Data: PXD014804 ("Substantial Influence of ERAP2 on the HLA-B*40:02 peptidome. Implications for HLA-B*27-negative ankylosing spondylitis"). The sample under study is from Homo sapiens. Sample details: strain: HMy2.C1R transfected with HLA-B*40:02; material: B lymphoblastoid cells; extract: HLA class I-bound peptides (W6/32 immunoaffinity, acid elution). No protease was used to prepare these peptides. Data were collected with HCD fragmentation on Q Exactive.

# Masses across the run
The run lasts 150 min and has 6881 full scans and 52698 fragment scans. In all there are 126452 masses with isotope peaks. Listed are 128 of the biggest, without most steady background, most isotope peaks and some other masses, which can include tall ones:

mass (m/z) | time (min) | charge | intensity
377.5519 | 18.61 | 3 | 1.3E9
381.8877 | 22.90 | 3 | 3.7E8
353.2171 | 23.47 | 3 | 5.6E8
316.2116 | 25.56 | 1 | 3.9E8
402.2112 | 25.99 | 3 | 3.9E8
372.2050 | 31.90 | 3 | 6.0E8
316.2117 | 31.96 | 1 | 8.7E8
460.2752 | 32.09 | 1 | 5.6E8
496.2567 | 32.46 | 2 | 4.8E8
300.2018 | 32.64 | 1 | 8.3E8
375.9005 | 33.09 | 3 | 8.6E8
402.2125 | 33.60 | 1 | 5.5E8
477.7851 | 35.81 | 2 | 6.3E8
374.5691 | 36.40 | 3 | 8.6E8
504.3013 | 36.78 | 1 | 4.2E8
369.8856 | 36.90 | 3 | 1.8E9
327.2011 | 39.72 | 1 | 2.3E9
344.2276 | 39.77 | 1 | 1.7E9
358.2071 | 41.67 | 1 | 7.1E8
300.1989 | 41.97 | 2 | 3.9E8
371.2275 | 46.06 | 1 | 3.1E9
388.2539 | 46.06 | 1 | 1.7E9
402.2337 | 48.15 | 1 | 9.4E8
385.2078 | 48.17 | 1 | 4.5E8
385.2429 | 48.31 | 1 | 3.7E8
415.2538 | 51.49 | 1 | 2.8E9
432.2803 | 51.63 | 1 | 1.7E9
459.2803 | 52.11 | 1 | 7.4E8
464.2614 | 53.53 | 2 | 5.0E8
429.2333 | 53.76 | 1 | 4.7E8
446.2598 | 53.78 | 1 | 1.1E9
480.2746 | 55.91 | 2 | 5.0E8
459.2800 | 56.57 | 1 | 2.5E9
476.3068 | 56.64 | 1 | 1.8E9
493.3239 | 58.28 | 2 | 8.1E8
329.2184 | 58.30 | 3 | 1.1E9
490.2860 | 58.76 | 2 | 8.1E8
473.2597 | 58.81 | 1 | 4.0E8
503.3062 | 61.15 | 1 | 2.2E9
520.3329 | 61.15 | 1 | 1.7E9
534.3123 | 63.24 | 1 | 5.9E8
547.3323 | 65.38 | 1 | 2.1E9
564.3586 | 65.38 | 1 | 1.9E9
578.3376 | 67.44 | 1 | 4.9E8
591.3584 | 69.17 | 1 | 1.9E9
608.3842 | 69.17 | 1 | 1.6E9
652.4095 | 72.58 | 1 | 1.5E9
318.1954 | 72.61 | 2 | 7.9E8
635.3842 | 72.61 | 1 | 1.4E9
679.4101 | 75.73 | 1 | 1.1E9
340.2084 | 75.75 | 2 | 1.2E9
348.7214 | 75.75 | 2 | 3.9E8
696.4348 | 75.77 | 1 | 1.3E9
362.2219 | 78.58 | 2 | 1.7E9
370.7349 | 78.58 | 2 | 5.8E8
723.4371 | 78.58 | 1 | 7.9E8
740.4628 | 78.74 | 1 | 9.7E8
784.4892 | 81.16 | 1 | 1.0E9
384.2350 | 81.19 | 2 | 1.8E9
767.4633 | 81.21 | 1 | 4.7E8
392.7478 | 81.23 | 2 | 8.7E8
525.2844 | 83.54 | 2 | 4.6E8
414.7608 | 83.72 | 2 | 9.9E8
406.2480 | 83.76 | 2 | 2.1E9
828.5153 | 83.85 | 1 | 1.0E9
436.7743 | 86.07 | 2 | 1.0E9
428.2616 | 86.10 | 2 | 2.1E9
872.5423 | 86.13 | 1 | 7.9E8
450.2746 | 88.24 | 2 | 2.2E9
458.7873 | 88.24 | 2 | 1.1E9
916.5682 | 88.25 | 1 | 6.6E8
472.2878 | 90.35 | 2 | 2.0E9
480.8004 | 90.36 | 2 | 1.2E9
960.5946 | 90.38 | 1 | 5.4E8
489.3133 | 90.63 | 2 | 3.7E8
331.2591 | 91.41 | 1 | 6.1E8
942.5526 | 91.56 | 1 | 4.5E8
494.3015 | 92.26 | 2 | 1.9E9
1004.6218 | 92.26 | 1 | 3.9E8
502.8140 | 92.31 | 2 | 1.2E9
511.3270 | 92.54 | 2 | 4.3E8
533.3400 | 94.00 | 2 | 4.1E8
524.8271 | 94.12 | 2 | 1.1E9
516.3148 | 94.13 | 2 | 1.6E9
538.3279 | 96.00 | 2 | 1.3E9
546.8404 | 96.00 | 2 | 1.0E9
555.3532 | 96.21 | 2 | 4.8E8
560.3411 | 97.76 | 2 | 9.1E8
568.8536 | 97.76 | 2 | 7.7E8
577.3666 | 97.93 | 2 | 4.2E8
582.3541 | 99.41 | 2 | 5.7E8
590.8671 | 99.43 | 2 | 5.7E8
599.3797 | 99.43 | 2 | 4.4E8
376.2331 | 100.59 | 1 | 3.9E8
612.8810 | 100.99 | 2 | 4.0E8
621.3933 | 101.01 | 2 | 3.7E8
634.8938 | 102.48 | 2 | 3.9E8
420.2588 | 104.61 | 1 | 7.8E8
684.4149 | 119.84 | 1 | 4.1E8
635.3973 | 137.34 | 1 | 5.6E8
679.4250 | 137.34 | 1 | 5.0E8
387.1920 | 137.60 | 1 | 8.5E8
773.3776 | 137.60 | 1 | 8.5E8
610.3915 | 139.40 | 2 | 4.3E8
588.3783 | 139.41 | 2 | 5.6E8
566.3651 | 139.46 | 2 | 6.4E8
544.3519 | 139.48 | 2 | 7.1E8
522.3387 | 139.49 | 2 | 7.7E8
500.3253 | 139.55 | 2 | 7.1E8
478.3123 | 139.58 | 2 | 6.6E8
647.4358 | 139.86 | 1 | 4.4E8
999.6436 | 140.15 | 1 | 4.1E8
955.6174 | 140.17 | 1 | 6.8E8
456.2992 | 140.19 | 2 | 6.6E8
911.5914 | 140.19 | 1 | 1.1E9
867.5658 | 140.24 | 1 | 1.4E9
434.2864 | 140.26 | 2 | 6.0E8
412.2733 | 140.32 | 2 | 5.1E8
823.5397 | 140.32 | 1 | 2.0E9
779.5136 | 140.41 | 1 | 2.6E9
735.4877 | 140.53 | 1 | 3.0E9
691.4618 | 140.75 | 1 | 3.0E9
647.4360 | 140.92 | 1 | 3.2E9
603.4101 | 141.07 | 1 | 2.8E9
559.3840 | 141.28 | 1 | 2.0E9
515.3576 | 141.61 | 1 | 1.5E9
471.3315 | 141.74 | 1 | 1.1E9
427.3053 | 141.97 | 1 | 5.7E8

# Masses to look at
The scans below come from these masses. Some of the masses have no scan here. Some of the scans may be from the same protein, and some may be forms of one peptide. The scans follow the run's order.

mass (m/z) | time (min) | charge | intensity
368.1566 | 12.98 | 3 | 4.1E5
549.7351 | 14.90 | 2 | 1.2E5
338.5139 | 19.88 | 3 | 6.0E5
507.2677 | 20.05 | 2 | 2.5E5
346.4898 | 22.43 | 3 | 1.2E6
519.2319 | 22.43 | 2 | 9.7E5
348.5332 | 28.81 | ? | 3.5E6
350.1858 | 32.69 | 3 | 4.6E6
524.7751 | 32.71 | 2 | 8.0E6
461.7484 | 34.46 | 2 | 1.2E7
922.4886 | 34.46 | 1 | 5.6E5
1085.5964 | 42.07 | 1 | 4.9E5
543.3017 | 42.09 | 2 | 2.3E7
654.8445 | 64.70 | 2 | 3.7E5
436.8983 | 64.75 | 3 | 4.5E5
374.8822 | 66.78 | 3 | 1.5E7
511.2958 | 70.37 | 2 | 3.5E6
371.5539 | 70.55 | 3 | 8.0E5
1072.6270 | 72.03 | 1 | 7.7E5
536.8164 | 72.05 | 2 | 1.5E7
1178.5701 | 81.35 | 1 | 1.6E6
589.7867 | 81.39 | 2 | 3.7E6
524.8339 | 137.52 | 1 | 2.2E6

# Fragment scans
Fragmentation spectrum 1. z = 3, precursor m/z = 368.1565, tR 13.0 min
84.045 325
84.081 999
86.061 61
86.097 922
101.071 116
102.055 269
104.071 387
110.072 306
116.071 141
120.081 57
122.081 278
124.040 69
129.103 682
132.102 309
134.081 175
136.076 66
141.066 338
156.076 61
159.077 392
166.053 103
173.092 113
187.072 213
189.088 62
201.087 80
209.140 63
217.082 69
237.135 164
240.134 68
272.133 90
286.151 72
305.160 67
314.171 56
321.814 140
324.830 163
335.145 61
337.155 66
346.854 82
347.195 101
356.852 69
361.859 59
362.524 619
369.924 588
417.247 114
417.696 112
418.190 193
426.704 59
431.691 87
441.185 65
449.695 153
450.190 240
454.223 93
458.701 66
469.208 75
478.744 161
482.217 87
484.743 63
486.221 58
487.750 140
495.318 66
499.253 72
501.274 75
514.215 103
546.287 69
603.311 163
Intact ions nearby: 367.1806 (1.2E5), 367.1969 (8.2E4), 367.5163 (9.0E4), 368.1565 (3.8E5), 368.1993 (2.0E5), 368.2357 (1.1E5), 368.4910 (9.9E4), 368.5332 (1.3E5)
Identified fragments: 84.05 immonium E-H2O; 101.07 immonium Q; 102.06 immonium E; 110.07 immonium H; 159.08 a2; 166.05 y1; 187.07 b2; 217.08 y2-CH4SO; 305.16 y5-CH4SO²⁺; 337.16 y5²⁺; 426.70 y7-CH4SO²⁺; 449.70 y7-H2O²⁺; 450.19 y7-NH3²⁺; 458.70 y7²⁺; 469.21 b8²⁺; 514.22 y8-H2O²⁺
Candidate: GEQDHRVDM(+15.99)
Chance of being right: 40%

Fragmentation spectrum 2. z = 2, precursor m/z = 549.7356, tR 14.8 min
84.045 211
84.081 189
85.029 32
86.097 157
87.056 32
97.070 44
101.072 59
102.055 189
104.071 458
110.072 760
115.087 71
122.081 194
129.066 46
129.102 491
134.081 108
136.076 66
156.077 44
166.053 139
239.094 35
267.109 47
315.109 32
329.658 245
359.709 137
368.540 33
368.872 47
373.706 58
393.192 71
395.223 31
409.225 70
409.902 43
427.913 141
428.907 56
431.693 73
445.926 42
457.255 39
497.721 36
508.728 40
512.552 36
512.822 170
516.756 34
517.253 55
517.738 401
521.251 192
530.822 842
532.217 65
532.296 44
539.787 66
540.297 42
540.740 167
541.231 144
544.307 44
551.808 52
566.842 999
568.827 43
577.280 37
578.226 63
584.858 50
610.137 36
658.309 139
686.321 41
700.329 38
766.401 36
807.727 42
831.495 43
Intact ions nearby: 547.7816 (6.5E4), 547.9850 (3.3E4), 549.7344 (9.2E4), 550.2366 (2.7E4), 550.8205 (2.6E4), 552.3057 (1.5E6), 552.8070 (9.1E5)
Identified fragments: 84.05 a1; 101.07 immonium Q; 102.06 immonium E; 110.07 immonium H; 166.05 y1; 329.66 y5²⁺; 393.19 y3; 431.69 b7²⁺; 457.26 y4-CH4SO; 517.74 p-CH4SO²⁺; 521.25 y4; 578.23 b5; 658.31 y5
Candidate: (-17.03)-QEAEHQRAM(+15.99)
Chance of being right: 98%

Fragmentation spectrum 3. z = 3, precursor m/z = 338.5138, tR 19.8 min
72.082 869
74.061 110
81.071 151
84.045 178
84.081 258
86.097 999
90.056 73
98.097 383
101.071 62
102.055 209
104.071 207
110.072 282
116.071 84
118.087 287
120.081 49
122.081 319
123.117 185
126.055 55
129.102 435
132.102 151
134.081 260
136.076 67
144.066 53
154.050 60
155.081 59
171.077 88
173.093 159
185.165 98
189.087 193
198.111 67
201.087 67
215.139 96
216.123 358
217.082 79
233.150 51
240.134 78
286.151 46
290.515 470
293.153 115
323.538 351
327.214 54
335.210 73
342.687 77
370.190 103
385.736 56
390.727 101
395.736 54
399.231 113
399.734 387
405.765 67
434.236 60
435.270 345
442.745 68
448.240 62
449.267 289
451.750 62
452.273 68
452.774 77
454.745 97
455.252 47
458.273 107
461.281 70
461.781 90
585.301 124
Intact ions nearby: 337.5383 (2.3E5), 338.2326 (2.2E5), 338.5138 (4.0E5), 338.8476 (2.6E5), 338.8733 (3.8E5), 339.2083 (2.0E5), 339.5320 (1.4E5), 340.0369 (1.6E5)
Identified fragments: 72.08 immonium V; 74.06 immonium T; 84.05 immonium E-H2O; 84.08 immonium K-NH3; 86.10 immonium L/I; 90.06 y1; 102.06 immonium E; 110.07 immonium H; 173.09 y2-H2O; 189.09 a2; 217.08 b2; 293.15 y5²⁺; 342.69 y6²⁺; 399.23 y7²⁺; 448.24 y4; 454.75 y8-H2O²⁺; 585.30 y5
Candidate: SELVHKETA
Chance of being right: 99%

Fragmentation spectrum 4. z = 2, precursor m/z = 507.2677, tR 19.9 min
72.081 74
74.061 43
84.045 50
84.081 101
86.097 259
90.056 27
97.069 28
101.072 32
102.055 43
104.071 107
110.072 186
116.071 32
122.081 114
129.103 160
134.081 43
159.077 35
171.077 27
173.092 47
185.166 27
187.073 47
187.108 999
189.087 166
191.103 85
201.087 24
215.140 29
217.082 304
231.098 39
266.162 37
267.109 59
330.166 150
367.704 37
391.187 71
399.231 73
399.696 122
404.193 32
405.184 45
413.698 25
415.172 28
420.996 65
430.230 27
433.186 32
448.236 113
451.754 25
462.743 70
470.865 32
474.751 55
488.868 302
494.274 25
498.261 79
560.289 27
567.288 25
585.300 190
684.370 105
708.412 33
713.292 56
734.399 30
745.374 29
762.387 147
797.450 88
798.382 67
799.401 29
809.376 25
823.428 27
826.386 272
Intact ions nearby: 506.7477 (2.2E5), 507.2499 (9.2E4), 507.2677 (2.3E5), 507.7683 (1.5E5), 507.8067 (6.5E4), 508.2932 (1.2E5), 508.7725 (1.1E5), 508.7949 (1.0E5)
Same neutral mass as scan 3, at another charge and at about the same time. Recurring here: scan 3's b2, y1, y4, y5 and y7²⁺.
Identified fragments: 72.08 immonium V; 74.06 immonium T; 84.05 immonium E-H2O; 84.08 immonium K-NH3; 86.10 immonium L/I; 90.06 y1; 102.06 immonium E; 110.07 immonium H; 173.09 y2-H2O; 189.09 a2; 191.10 y2; 217.08 b2; 330.17 b3; 399.23 y7²⁺; 430.23 y4-H2O; 448.24 y4; 462.74 b8²⁺; 494.27 internal VHKE; 498.26 p-H2O²⁺; 567.29 y5-H2O; 585.30 y5; 684.37 y6; 797.45 y7; 823.43 b7
Candidate: SELVHKETA
Chance of being right: 99%

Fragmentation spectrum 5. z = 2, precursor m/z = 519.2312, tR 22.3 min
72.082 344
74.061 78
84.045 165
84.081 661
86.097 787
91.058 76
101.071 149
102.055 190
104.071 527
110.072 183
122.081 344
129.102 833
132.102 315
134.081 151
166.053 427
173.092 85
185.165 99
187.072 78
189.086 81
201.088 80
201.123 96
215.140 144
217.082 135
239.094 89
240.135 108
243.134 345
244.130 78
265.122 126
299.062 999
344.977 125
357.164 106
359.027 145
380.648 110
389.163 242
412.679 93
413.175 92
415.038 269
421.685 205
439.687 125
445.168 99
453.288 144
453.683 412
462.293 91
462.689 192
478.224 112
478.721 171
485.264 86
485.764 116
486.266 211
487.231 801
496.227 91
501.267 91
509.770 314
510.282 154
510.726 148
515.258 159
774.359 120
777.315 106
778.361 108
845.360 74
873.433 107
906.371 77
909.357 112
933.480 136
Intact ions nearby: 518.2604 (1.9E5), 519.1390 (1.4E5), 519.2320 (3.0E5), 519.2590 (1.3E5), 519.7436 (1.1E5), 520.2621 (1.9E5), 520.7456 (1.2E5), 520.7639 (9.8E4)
Identified fragments: 84.05 immonium E-H2O; 84.08 immonium K-NH3; 86.10 immonium L/I; 102.06 immonium E; 132.10 y1; 243.13 y2-H2O; 244.13 b2; 380.65 b6-NH3²⁺; 389.16 b6²⁺; 445.17 b7-NH3²⁺; 453.68 b7²⁺; 487.23 p-CH4SO²⁺; 510.73 p-NH3²⁺; 515.26 b4; 777.32 b6; 845.36 y7-CH4SO; 906.37 b7; 909.36 y7
Candidate: KDRDM(+15.99)DEL
Chance of being right: 99%

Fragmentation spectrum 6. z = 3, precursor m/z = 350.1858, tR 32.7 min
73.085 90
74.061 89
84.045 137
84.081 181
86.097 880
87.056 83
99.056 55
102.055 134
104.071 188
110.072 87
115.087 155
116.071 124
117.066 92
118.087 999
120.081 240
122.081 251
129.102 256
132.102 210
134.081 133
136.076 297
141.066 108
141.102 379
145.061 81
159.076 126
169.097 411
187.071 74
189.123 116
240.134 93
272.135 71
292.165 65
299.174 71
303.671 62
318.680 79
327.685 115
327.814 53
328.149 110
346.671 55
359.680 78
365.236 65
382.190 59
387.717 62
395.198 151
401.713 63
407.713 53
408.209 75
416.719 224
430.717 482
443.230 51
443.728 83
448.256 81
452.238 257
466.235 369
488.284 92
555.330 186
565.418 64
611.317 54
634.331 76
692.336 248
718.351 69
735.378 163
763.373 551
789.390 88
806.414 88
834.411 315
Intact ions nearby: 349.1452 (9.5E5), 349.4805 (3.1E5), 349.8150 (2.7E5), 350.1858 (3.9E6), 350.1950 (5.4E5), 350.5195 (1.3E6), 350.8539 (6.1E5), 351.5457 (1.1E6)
Identified fragments: 84.05 immonium E-H2O; 84.08 immonium K-NH3; 102.06 immonium E; 118.09 y1; 136.08 immonium Y; 189.12 y2; 240.13 internal PAA; 272.14 b2; 346.67 b5²⁺; 395.20 b6²⁺; 430.72 b7²⁺; 466.24 b8²⁺; 692.34 b5; 789.39 b6
Candidate: RDKYEPAAV
Chance of being right: 98%

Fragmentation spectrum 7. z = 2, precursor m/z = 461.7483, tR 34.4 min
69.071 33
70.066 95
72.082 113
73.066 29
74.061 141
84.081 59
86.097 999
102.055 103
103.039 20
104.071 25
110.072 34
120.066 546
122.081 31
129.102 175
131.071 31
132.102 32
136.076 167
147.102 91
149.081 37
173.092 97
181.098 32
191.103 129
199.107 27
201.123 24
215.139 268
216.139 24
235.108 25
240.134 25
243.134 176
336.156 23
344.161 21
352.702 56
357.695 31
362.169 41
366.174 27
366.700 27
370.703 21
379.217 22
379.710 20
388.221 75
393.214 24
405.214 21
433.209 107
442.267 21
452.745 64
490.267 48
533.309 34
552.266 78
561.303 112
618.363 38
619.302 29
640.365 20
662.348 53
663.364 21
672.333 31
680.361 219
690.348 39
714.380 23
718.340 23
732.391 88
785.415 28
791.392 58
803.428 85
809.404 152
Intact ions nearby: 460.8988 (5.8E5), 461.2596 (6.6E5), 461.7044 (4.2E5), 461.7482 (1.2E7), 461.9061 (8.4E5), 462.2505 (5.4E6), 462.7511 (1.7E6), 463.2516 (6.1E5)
Identified fragments: 70.07 immonium P; 74.06 immonium T; 84.08 immonium K-NH3; 86.10 immonium L/I; 102.06 y1-H2O; 120.07 y1; 136.08 immonium Y; 173.09 y2-H2O; 181.10 internal PT-H2O; 191.10 y2; 199.11 internal PT; 215.14 a2; 235.11 internal YA; 243.13 b2; 336.16 y3-H2O; 344.16 internal PTY-H2O; 357.70 b6-H2O²⁺; 362.17 internal PTY; 366.70 b6²⁺; 393.21 b7-H2O²⁺; 433.21 internal PTYA; 452.75 p-H2O²⁺; 490.27 internal KPTY; 552.27 y5; 662.35 y6-H2O; 680.36 y6; 714.38 b6-H2O; 732.39 b6; 785.42 b7-H2O; 791.39 y7-H2O; 803.43 b7; 809.40 y7
Candidate: IEKPTYAT
Chance of being right: 99%

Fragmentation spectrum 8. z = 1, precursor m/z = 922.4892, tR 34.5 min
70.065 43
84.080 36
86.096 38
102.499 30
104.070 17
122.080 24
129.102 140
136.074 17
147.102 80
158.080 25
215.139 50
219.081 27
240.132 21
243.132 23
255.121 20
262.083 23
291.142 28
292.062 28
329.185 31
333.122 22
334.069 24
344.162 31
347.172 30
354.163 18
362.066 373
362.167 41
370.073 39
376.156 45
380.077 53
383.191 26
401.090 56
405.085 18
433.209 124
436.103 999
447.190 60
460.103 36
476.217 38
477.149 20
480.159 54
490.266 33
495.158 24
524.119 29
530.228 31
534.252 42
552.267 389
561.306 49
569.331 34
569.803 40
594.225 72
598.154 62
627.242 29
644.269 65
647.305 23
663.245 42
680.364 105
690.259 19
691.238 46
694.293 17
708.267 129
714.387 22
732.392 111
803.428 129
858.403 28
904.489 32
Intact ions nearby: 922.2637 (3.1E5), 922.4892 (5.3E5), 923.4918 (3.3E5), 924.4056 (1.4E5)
Same neutral mass as scan 7, at another charge and at about the same time. Recurring here: scan 7's b2, b6, b7, y5 and y6.
Identified fragments: 70.07 immonium P; 84.08 immonium K-NH3; 86.10 immonium L/I; 136.07 immonium Y; 215.14 a2; 243.13 b2; 354.16 y3; 433.21 internal PTYA; 490.27 internal KPTY; 534.25 y5-H2O; 552.27 y5; 569.33 b5; 680.36 y6; 714.39 b6-H2O; 732.39 b6; 803.43 b7; 904.49 p-H2O
Candidate: IEKPTYAT
Chance of being right: 99%

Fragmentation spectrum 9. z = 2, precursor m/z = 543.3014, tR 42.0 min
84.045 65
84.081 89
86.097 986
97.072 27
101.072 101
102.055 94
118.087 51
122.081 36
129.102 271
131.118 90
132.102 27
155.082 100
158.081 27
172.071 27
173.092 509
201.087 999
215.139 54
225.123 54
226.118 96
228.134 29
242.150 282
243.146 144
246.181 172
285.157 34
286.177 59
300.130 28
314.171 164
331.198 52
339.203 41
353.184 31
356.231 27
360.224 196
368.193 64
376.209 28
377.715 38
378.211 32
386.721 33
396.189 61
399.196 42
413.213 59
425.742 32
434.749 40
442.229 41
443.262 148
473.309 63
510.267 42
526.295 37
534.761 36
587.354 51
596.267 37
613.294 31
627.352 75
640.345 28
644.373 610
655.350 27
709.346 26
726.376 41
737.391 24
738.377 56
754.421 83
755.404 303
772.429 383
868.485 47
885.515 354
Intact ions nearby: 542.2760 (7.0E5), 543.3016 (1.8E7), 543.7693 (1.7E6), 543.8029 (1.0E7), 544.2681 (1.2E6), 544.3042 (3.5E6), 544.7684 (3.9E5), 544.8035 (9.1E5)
Identified fragments: 84.05 immonium E-H2O; 84.08 immonium K-NH3; 86.10 immonium L/I; 101.07 immonium Q; 102.06 immonium E; 118.09 y1; 172.07 internal GN; 173.09 a2; 201.09 b2; 228.13 internal NI; 242.15 internal IQ; 243.15 internal NK; 246.18 y2; 285.16 internal GNI; 286.18 a3; 300.13 internal QGN; 314.17 b3; 356.23 internal INK; 360.22 y3; 386.72 y7²⁺; 399.20 internal GNIN; 413.21 internal IQGN; 434.75 y8-NH3²⁺; 442.23 b4; 443.26 y8²⁺; 473.31 y4; 587.35 y5; 596.27 b6-NH3; 613.29 b6; 627.35 y6-NH3; 644.37 y6; 709.35 b7-NH3; 726.38 b7; 755.40 y7-NH3; 772.43 y7; 868.49 y8-NH3; 885.52 y8
Candidate: AEIQGNINKV
Chance of being right: 99%

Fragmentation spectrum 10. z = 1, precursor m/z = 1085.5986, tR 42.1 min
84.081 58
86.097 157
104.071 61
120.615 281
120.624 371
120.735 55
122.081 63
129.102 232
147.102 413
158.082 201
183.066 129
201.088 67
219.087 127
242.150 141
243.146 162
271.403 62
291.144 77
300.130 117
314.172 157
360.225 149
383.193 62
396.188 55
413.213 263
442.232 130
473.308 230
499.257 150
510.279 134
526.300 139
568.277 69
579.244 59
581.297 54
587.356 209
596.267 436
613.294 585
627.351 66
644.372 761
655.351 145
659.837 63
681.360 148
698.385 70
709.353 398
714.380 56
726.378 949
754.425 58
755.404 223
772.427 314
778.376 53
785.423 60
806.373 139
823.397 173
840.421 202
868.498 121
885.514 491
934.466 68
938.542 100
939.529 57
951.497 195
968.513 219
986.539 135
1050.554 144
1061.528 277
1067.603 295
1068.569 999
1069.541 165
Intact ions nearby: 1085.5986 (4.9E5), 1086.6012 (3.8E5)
Same neutral mass as scan 9, at another charge and at about the same time. Shared peaks include scan 9's b6, b7, y3, y4, y5, y6, y7 and y8.
Identified fragments: 84.08 immonium K-NH3; 86.10 immonium L/I; 201.09 b2; 242.15 internal IQ; 243.15 internal NK; 300.13 internal QGN; 314.17 b3; 360.23 y3; 413.21 internal IQGN; 442.23 b4; 473.31 y4; 499.26 b5; 587.36 y5; 596.27 b6-NH3; 613.29 b6; 627.35 y6-NH3; 644.37 y6; 698.39 a7; 709.35 b7-NH3; 726.38 b7; 755.40 y7-NH3; 772.43 y7; 823.40 b8-NH3; 840.42 b8; 868.50 y8-NH3; 885.51 y8; 951.50 b9-NH3; 968.51 b9; 1067.60 p-H2O; 1068.57 p-NH3
Candidate: AEIQGNINKV
Chance of being right: 99%

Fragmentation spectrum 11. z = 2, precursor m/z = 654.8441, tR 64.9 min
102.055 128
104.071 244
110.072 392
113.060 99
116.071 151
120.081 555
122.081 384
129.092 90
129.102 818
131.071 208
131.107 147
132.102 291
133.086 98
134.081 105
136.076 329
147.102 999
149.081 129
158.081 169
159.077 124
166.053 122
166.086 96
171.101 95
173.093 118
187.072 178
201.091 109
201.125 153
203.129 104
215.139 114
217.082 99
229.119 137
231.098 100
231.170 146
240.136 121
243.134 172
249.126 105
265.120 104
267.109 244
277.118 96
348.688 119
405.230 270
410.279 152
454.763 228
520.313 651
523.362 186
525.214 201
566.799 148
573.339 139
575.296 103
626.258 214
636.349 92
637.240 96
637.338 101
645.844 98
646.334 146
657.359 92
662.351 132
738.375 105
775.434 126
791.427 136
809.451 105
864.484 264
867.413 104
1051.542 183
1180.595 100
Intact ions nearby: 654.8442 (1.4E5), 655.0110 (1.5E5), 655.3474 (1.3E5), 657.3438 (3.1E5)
Identified fragments: 102.06 immonium E; 120.08 immonium F; 132.10 y1; 201.13 y2-H2O; 240.14 b2-H2O; 645.84 p-H2O²⁺; 646.33 p-NH3²⁺; 738.38 y6; 867.41 y7; 1051.54 y9; 1180.60 y10
Candidate: KEALESEFRSL
Chance of being right: 99%

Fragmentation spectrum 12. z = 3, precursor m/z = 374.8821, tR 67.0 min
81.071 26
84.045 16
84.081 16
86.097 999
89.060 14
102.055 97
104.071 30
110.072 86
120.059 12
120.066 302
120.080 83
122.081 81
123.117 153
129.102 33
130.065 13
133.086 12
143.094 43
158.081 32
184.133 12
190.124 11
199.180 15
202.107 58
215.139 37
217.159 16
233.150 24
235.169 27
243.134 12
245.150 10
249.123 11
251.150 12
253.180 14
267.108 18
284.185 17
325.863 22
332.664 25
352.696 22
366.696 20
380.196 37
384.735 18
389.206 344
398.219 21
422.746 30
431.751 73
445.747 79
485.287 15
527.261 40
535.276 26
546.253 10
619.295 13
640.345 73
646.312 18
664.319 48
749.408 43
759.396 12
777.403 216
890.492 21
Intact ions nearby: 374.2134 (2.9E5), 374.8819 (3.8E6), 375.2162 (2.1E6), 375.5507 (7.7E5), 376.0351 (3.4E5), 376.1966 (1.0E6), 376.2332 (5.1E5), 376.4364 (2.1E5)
Identified fragments: 84.05 immonium E-H2O; 86.10 immonium L/I; 102.06 y1-H2O; 110.07 immonium H; 120.07 y1; 120.08 immonium F; 215.14 a2; 233.15 y2; 243.13 b2; 251.15 internal IH; 267.11 internal EH; 380.20 b3; 389.21 b6²⁺; 398.22 internal HFI; 431.75 y7-H2O²⁺; 445.75 b7²⁺; 527.26 b4; 535.28 internal HFIH; 640.35 b5; 749.41 a6; 759.40 b6-H2O; 777.40 b6; 890.49 b7
Candidate: IEHFIHIIT
Chance of being right: 70%
Close rivals: IEHFIHLIT 30%
The I/L forms fit the peaks equally well.

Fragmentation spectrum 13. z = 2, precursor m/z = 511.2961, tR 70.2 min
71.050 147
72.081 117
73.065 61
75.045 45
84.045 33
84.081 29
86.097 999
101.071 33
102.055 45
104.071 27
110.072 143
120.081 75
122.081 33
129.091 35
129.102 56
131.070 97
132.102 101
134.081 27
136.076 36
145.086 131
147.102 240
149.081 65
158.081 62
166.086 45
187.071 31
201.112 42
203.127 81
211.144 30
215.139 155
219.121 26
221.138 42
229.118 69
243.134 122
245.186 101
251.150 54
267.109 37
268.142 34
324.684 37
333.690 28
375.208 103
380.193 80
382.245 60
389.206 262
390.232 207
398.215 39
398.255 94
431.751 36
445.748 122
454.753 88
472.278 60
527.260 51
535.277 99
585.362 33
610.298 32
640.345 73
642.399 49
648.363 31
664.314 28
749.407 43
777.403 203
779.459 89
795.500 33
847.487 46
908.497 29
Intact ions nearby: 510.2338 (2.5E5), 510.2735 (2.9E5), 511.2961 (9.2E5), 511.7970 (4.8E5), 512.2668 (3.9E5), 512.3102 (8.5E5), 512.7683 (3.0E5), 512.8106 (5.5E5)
Identified fragments: 84.05 immonium E-H2O; 86.10 immonium L/I; 102.06 immonium E; 110.07 immonium H; 120.08 immonium F; 132.10 y1; 215.14 a2; 243.13 b2; 245.19 y2; 251.15 internal IH; 267.11 internal EH; 380.19 b3; 382.25 y3; 389.21 b6²⁺; 390.23 y6²⁺; 445.75 b7²⁺; 454.75 y7²⁺; 527.26 b4; 535.28 internal HFIH; 640.35 b5; 642.40 y5; 749.41 a6; 777.40 b6; 779.46 y6; 908.50 y7
Candidate: IEHFIHII
Chance of being right: 70%
Close rivals: IEHFIHLI 30%
The I/L forms fit the peaks equally well.

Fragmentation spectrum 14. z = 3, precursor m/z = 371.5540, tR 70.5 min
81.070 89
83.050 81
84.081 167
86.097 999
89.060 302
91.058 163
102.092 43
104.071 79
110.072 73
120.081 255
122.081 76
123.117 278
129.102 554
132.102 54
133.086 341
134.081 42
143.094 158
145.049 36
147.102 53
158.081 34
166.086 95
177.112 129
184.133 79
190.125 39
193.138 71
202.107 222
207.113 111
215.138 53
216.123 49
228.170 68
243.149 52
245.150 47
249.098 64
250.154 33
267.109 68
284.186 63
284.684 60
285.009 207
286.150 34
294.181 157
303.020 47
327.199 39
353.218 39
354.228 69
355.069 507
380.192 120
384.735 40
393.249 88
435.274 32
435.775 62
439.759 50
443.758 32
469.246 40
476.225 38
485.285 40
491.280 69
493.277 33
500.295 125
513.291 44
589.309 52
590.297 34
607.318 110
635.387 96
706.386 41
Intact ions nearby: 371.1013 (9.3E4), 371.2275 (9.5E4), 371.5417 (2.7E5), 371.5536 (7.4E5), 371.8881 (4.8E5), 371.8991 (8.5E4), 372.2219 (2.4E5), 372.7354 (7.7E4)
Identified fragments: 84.08 immonium K-NH3; 86.10 immonium L/I; 110.07 immonium H; 120.08 immonium F; 166.09 y1; 215.14 a2; 294.18 y2; 380.19 b3; 393.25 y3; 491.28 y8-H2O²⁺; 493.28 b4; 589.31 b5-H2O; 590.30 b5-NH3; 607.32 b5
Candidate: LEHLNIVKF
Chance of being right: 99%

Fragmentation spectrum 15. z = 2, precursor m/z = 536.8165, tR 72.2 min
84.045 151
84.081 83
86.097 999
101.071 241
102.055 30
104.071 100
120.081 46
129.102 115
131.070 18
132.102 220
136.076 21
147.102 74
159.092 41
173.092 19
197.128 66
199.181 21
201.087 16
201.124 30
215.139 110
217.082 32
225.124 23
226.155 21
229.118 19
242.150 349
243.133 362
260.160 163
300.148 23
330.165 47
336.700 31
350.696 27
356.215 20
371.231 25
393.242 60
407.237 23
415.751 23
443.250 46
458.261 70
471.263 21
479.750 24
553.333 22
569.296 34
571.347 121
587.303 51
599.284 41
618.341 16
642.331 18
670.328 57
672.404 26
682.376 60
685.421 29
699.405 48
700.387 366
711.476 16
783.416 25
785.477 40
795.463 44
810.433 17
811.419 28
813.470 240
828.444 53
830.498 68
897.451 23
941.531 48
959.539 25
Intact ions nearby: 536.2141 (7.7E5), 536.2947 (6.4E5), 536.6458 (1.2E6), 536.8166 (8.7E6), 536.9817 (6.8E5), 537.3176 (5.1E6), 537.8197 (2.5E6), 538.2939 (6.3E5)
Identified fragments: 84.05 immonium E-H2O; 84.08 immonium K-NH3; 86.10 immonium L/I; 101.07 immonium Q; 102.06 immonium E; 132.10 y1; 215.14 a2; 217.08 internal SE; 225.12 b2-H2O; 242.15 y2-H2O; 243.13 b2; 260.16 y2; 330.17 internal SEL; 350.70 b6²⁺; 356.22 y3-NH3; 371.23 b3; 407.24 b7²⁺; 415.75 y7²⁺; 443.25 internal SELI; 458.26 b4; 569.30 b5-H2O; 587.30 b5; 682.38 b6-H2O; 700.39 b6; 785.48 a7; 795.46 b7-H2O; 813.47 b7; 830.50 y7; 941.53 b8; 959.54 y8
Candidate: LEKSELIQL
Chance of being right: 99%

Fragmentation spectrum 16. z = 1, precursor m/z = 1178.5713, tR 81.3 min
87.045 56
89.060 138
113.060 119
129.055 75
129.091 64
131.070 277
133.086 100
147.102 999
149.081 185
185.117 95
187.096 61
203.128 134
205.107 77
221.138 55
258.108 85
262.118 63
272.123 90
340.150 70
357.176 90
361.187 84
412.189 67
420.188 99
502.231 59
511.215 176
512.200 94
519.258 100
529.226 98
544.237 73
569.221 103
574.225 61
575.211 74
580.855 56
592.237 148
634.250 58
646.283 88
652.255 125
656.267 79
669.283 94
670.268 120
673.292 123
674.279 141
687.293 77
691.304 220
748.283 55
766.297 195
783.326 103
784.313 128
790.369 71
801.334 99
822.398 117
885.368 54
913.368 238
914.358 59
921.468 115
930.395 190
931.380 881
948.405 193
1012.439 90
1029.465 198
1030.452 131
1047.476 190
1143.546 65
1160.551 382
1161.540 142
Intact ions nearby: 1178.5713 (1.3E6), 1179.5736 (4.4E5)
Identified fragments: 258.11 b2; 262.12 internal NF; 272.12 internal VGD; 357.18 b3; 361.19 internal NFV; 420.19 internal GTNF; 511.22 b5-H2O; 512.20 b5-NH3; 529.23 b5; 569.22 b6-NH3; 669.28 b7-H2O; 670.27 b7-NH3; 687.29 b7; 783.33 b8-H2O; 784.31 b8-NH3; 801.33 b8; 822.40 y8; 921.47 y9; 930.40 b9-H2O; 931.38 b9-NH3; 948.41 b9; 1029.47 b10-H2O; 1030.45 b10-NH3; 1047.48 b10; 1160.55 p-H2O; 1161.54 p-NH3
Candidate: QEVGDGTNFVL
Chance of being right: 99%

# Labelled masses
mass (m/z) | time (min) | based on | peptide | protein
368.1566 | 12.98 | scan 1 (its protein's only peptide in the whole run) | GEQDHRVDM(+15.99) (only a guess) | BNIP2, if the peptide is right (rests on one peptide)
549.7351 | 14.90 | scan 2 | (-17.03)-QEAEHQRAM(+15.99) | IQGAP1
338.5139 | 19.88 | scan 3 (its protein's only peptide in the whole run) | SELVHKETA | SH3BP5 (rests on one peptide)
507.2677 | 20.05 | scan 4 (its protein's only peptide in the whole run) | SELVHKETA | SH3BP5 (rests on one peptide)
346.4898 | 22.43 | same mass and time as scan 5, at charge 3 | KDRDM(+15.99)DEL | ATP1A1
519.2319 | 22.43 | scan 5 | KDRDM(+15.99)DEL | ATP1A1
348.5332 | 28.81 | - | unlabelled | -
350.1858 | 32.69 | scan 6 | RDKYEPAAV | ATP1A1
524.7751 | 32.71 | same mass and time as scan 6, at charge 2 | RDKYEPAAV | ATP1A1
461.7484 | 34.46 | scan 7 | IEKPTYAT | ACTR3
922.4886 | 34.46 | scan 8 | IEKPTYAT | ACTR3
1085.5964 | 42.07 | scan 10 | AEIQGNINKV | IQGAP1 (or a close relative)
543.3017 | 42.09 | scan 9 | AEIQGNINKV | IQGAP1 (or a close relative)
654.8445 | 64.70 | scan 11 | KEALESEFRSL | EXOC7
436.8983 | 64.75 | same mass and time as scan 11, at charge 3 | KEALESEFRSL | EXOC7
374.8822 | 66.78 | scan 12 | IEHFIHIIT (I or L uncertain) | ATP1A1 (or a close relative)
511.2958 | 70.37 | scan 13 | IEHFIHII (I or L uncertain) | ATP1A1 (or a close relative)
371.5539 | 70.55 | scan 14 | LEHLNIVKF | NRBP1
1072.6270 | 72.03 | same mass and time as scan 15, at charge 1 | LEKSELIQL | EXOC7
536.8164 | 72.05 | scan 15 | LEKSELIQL | EXOC7
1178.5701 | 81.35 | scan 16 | QEVGDGTNFVL | CCT8
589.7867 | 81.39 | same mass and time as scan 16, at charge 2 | QEVGDGTNFVL | CCT8
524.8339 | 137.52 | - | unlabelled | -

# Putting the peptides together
- Scans 2, 9 and 10: 2 peptides of Ras GTPase-activating-like protein IQGAP1 (IQGAP1, P46940). These scans cover residues 294-303 and 1416-1424 of its 1657 residues. 1 of the peptides could also come from a close relative.
- Scans 5, 6, 12 and 13: 4 peptides of Sodium/potassium-transporting ATPase subunit alpha-1 (ATP1A1, P05023). These scans cover residues 7-15, 28-35 and 288-296 of its 1023 residues. 2 of the peptides could also come from a close relative.
- Scans 11 and 15: 2 peptides of Exocyst complex component 7 (EXOC7, Q9UPT5). These scans cover residues 147-157 and 588-596 of its 735 residues.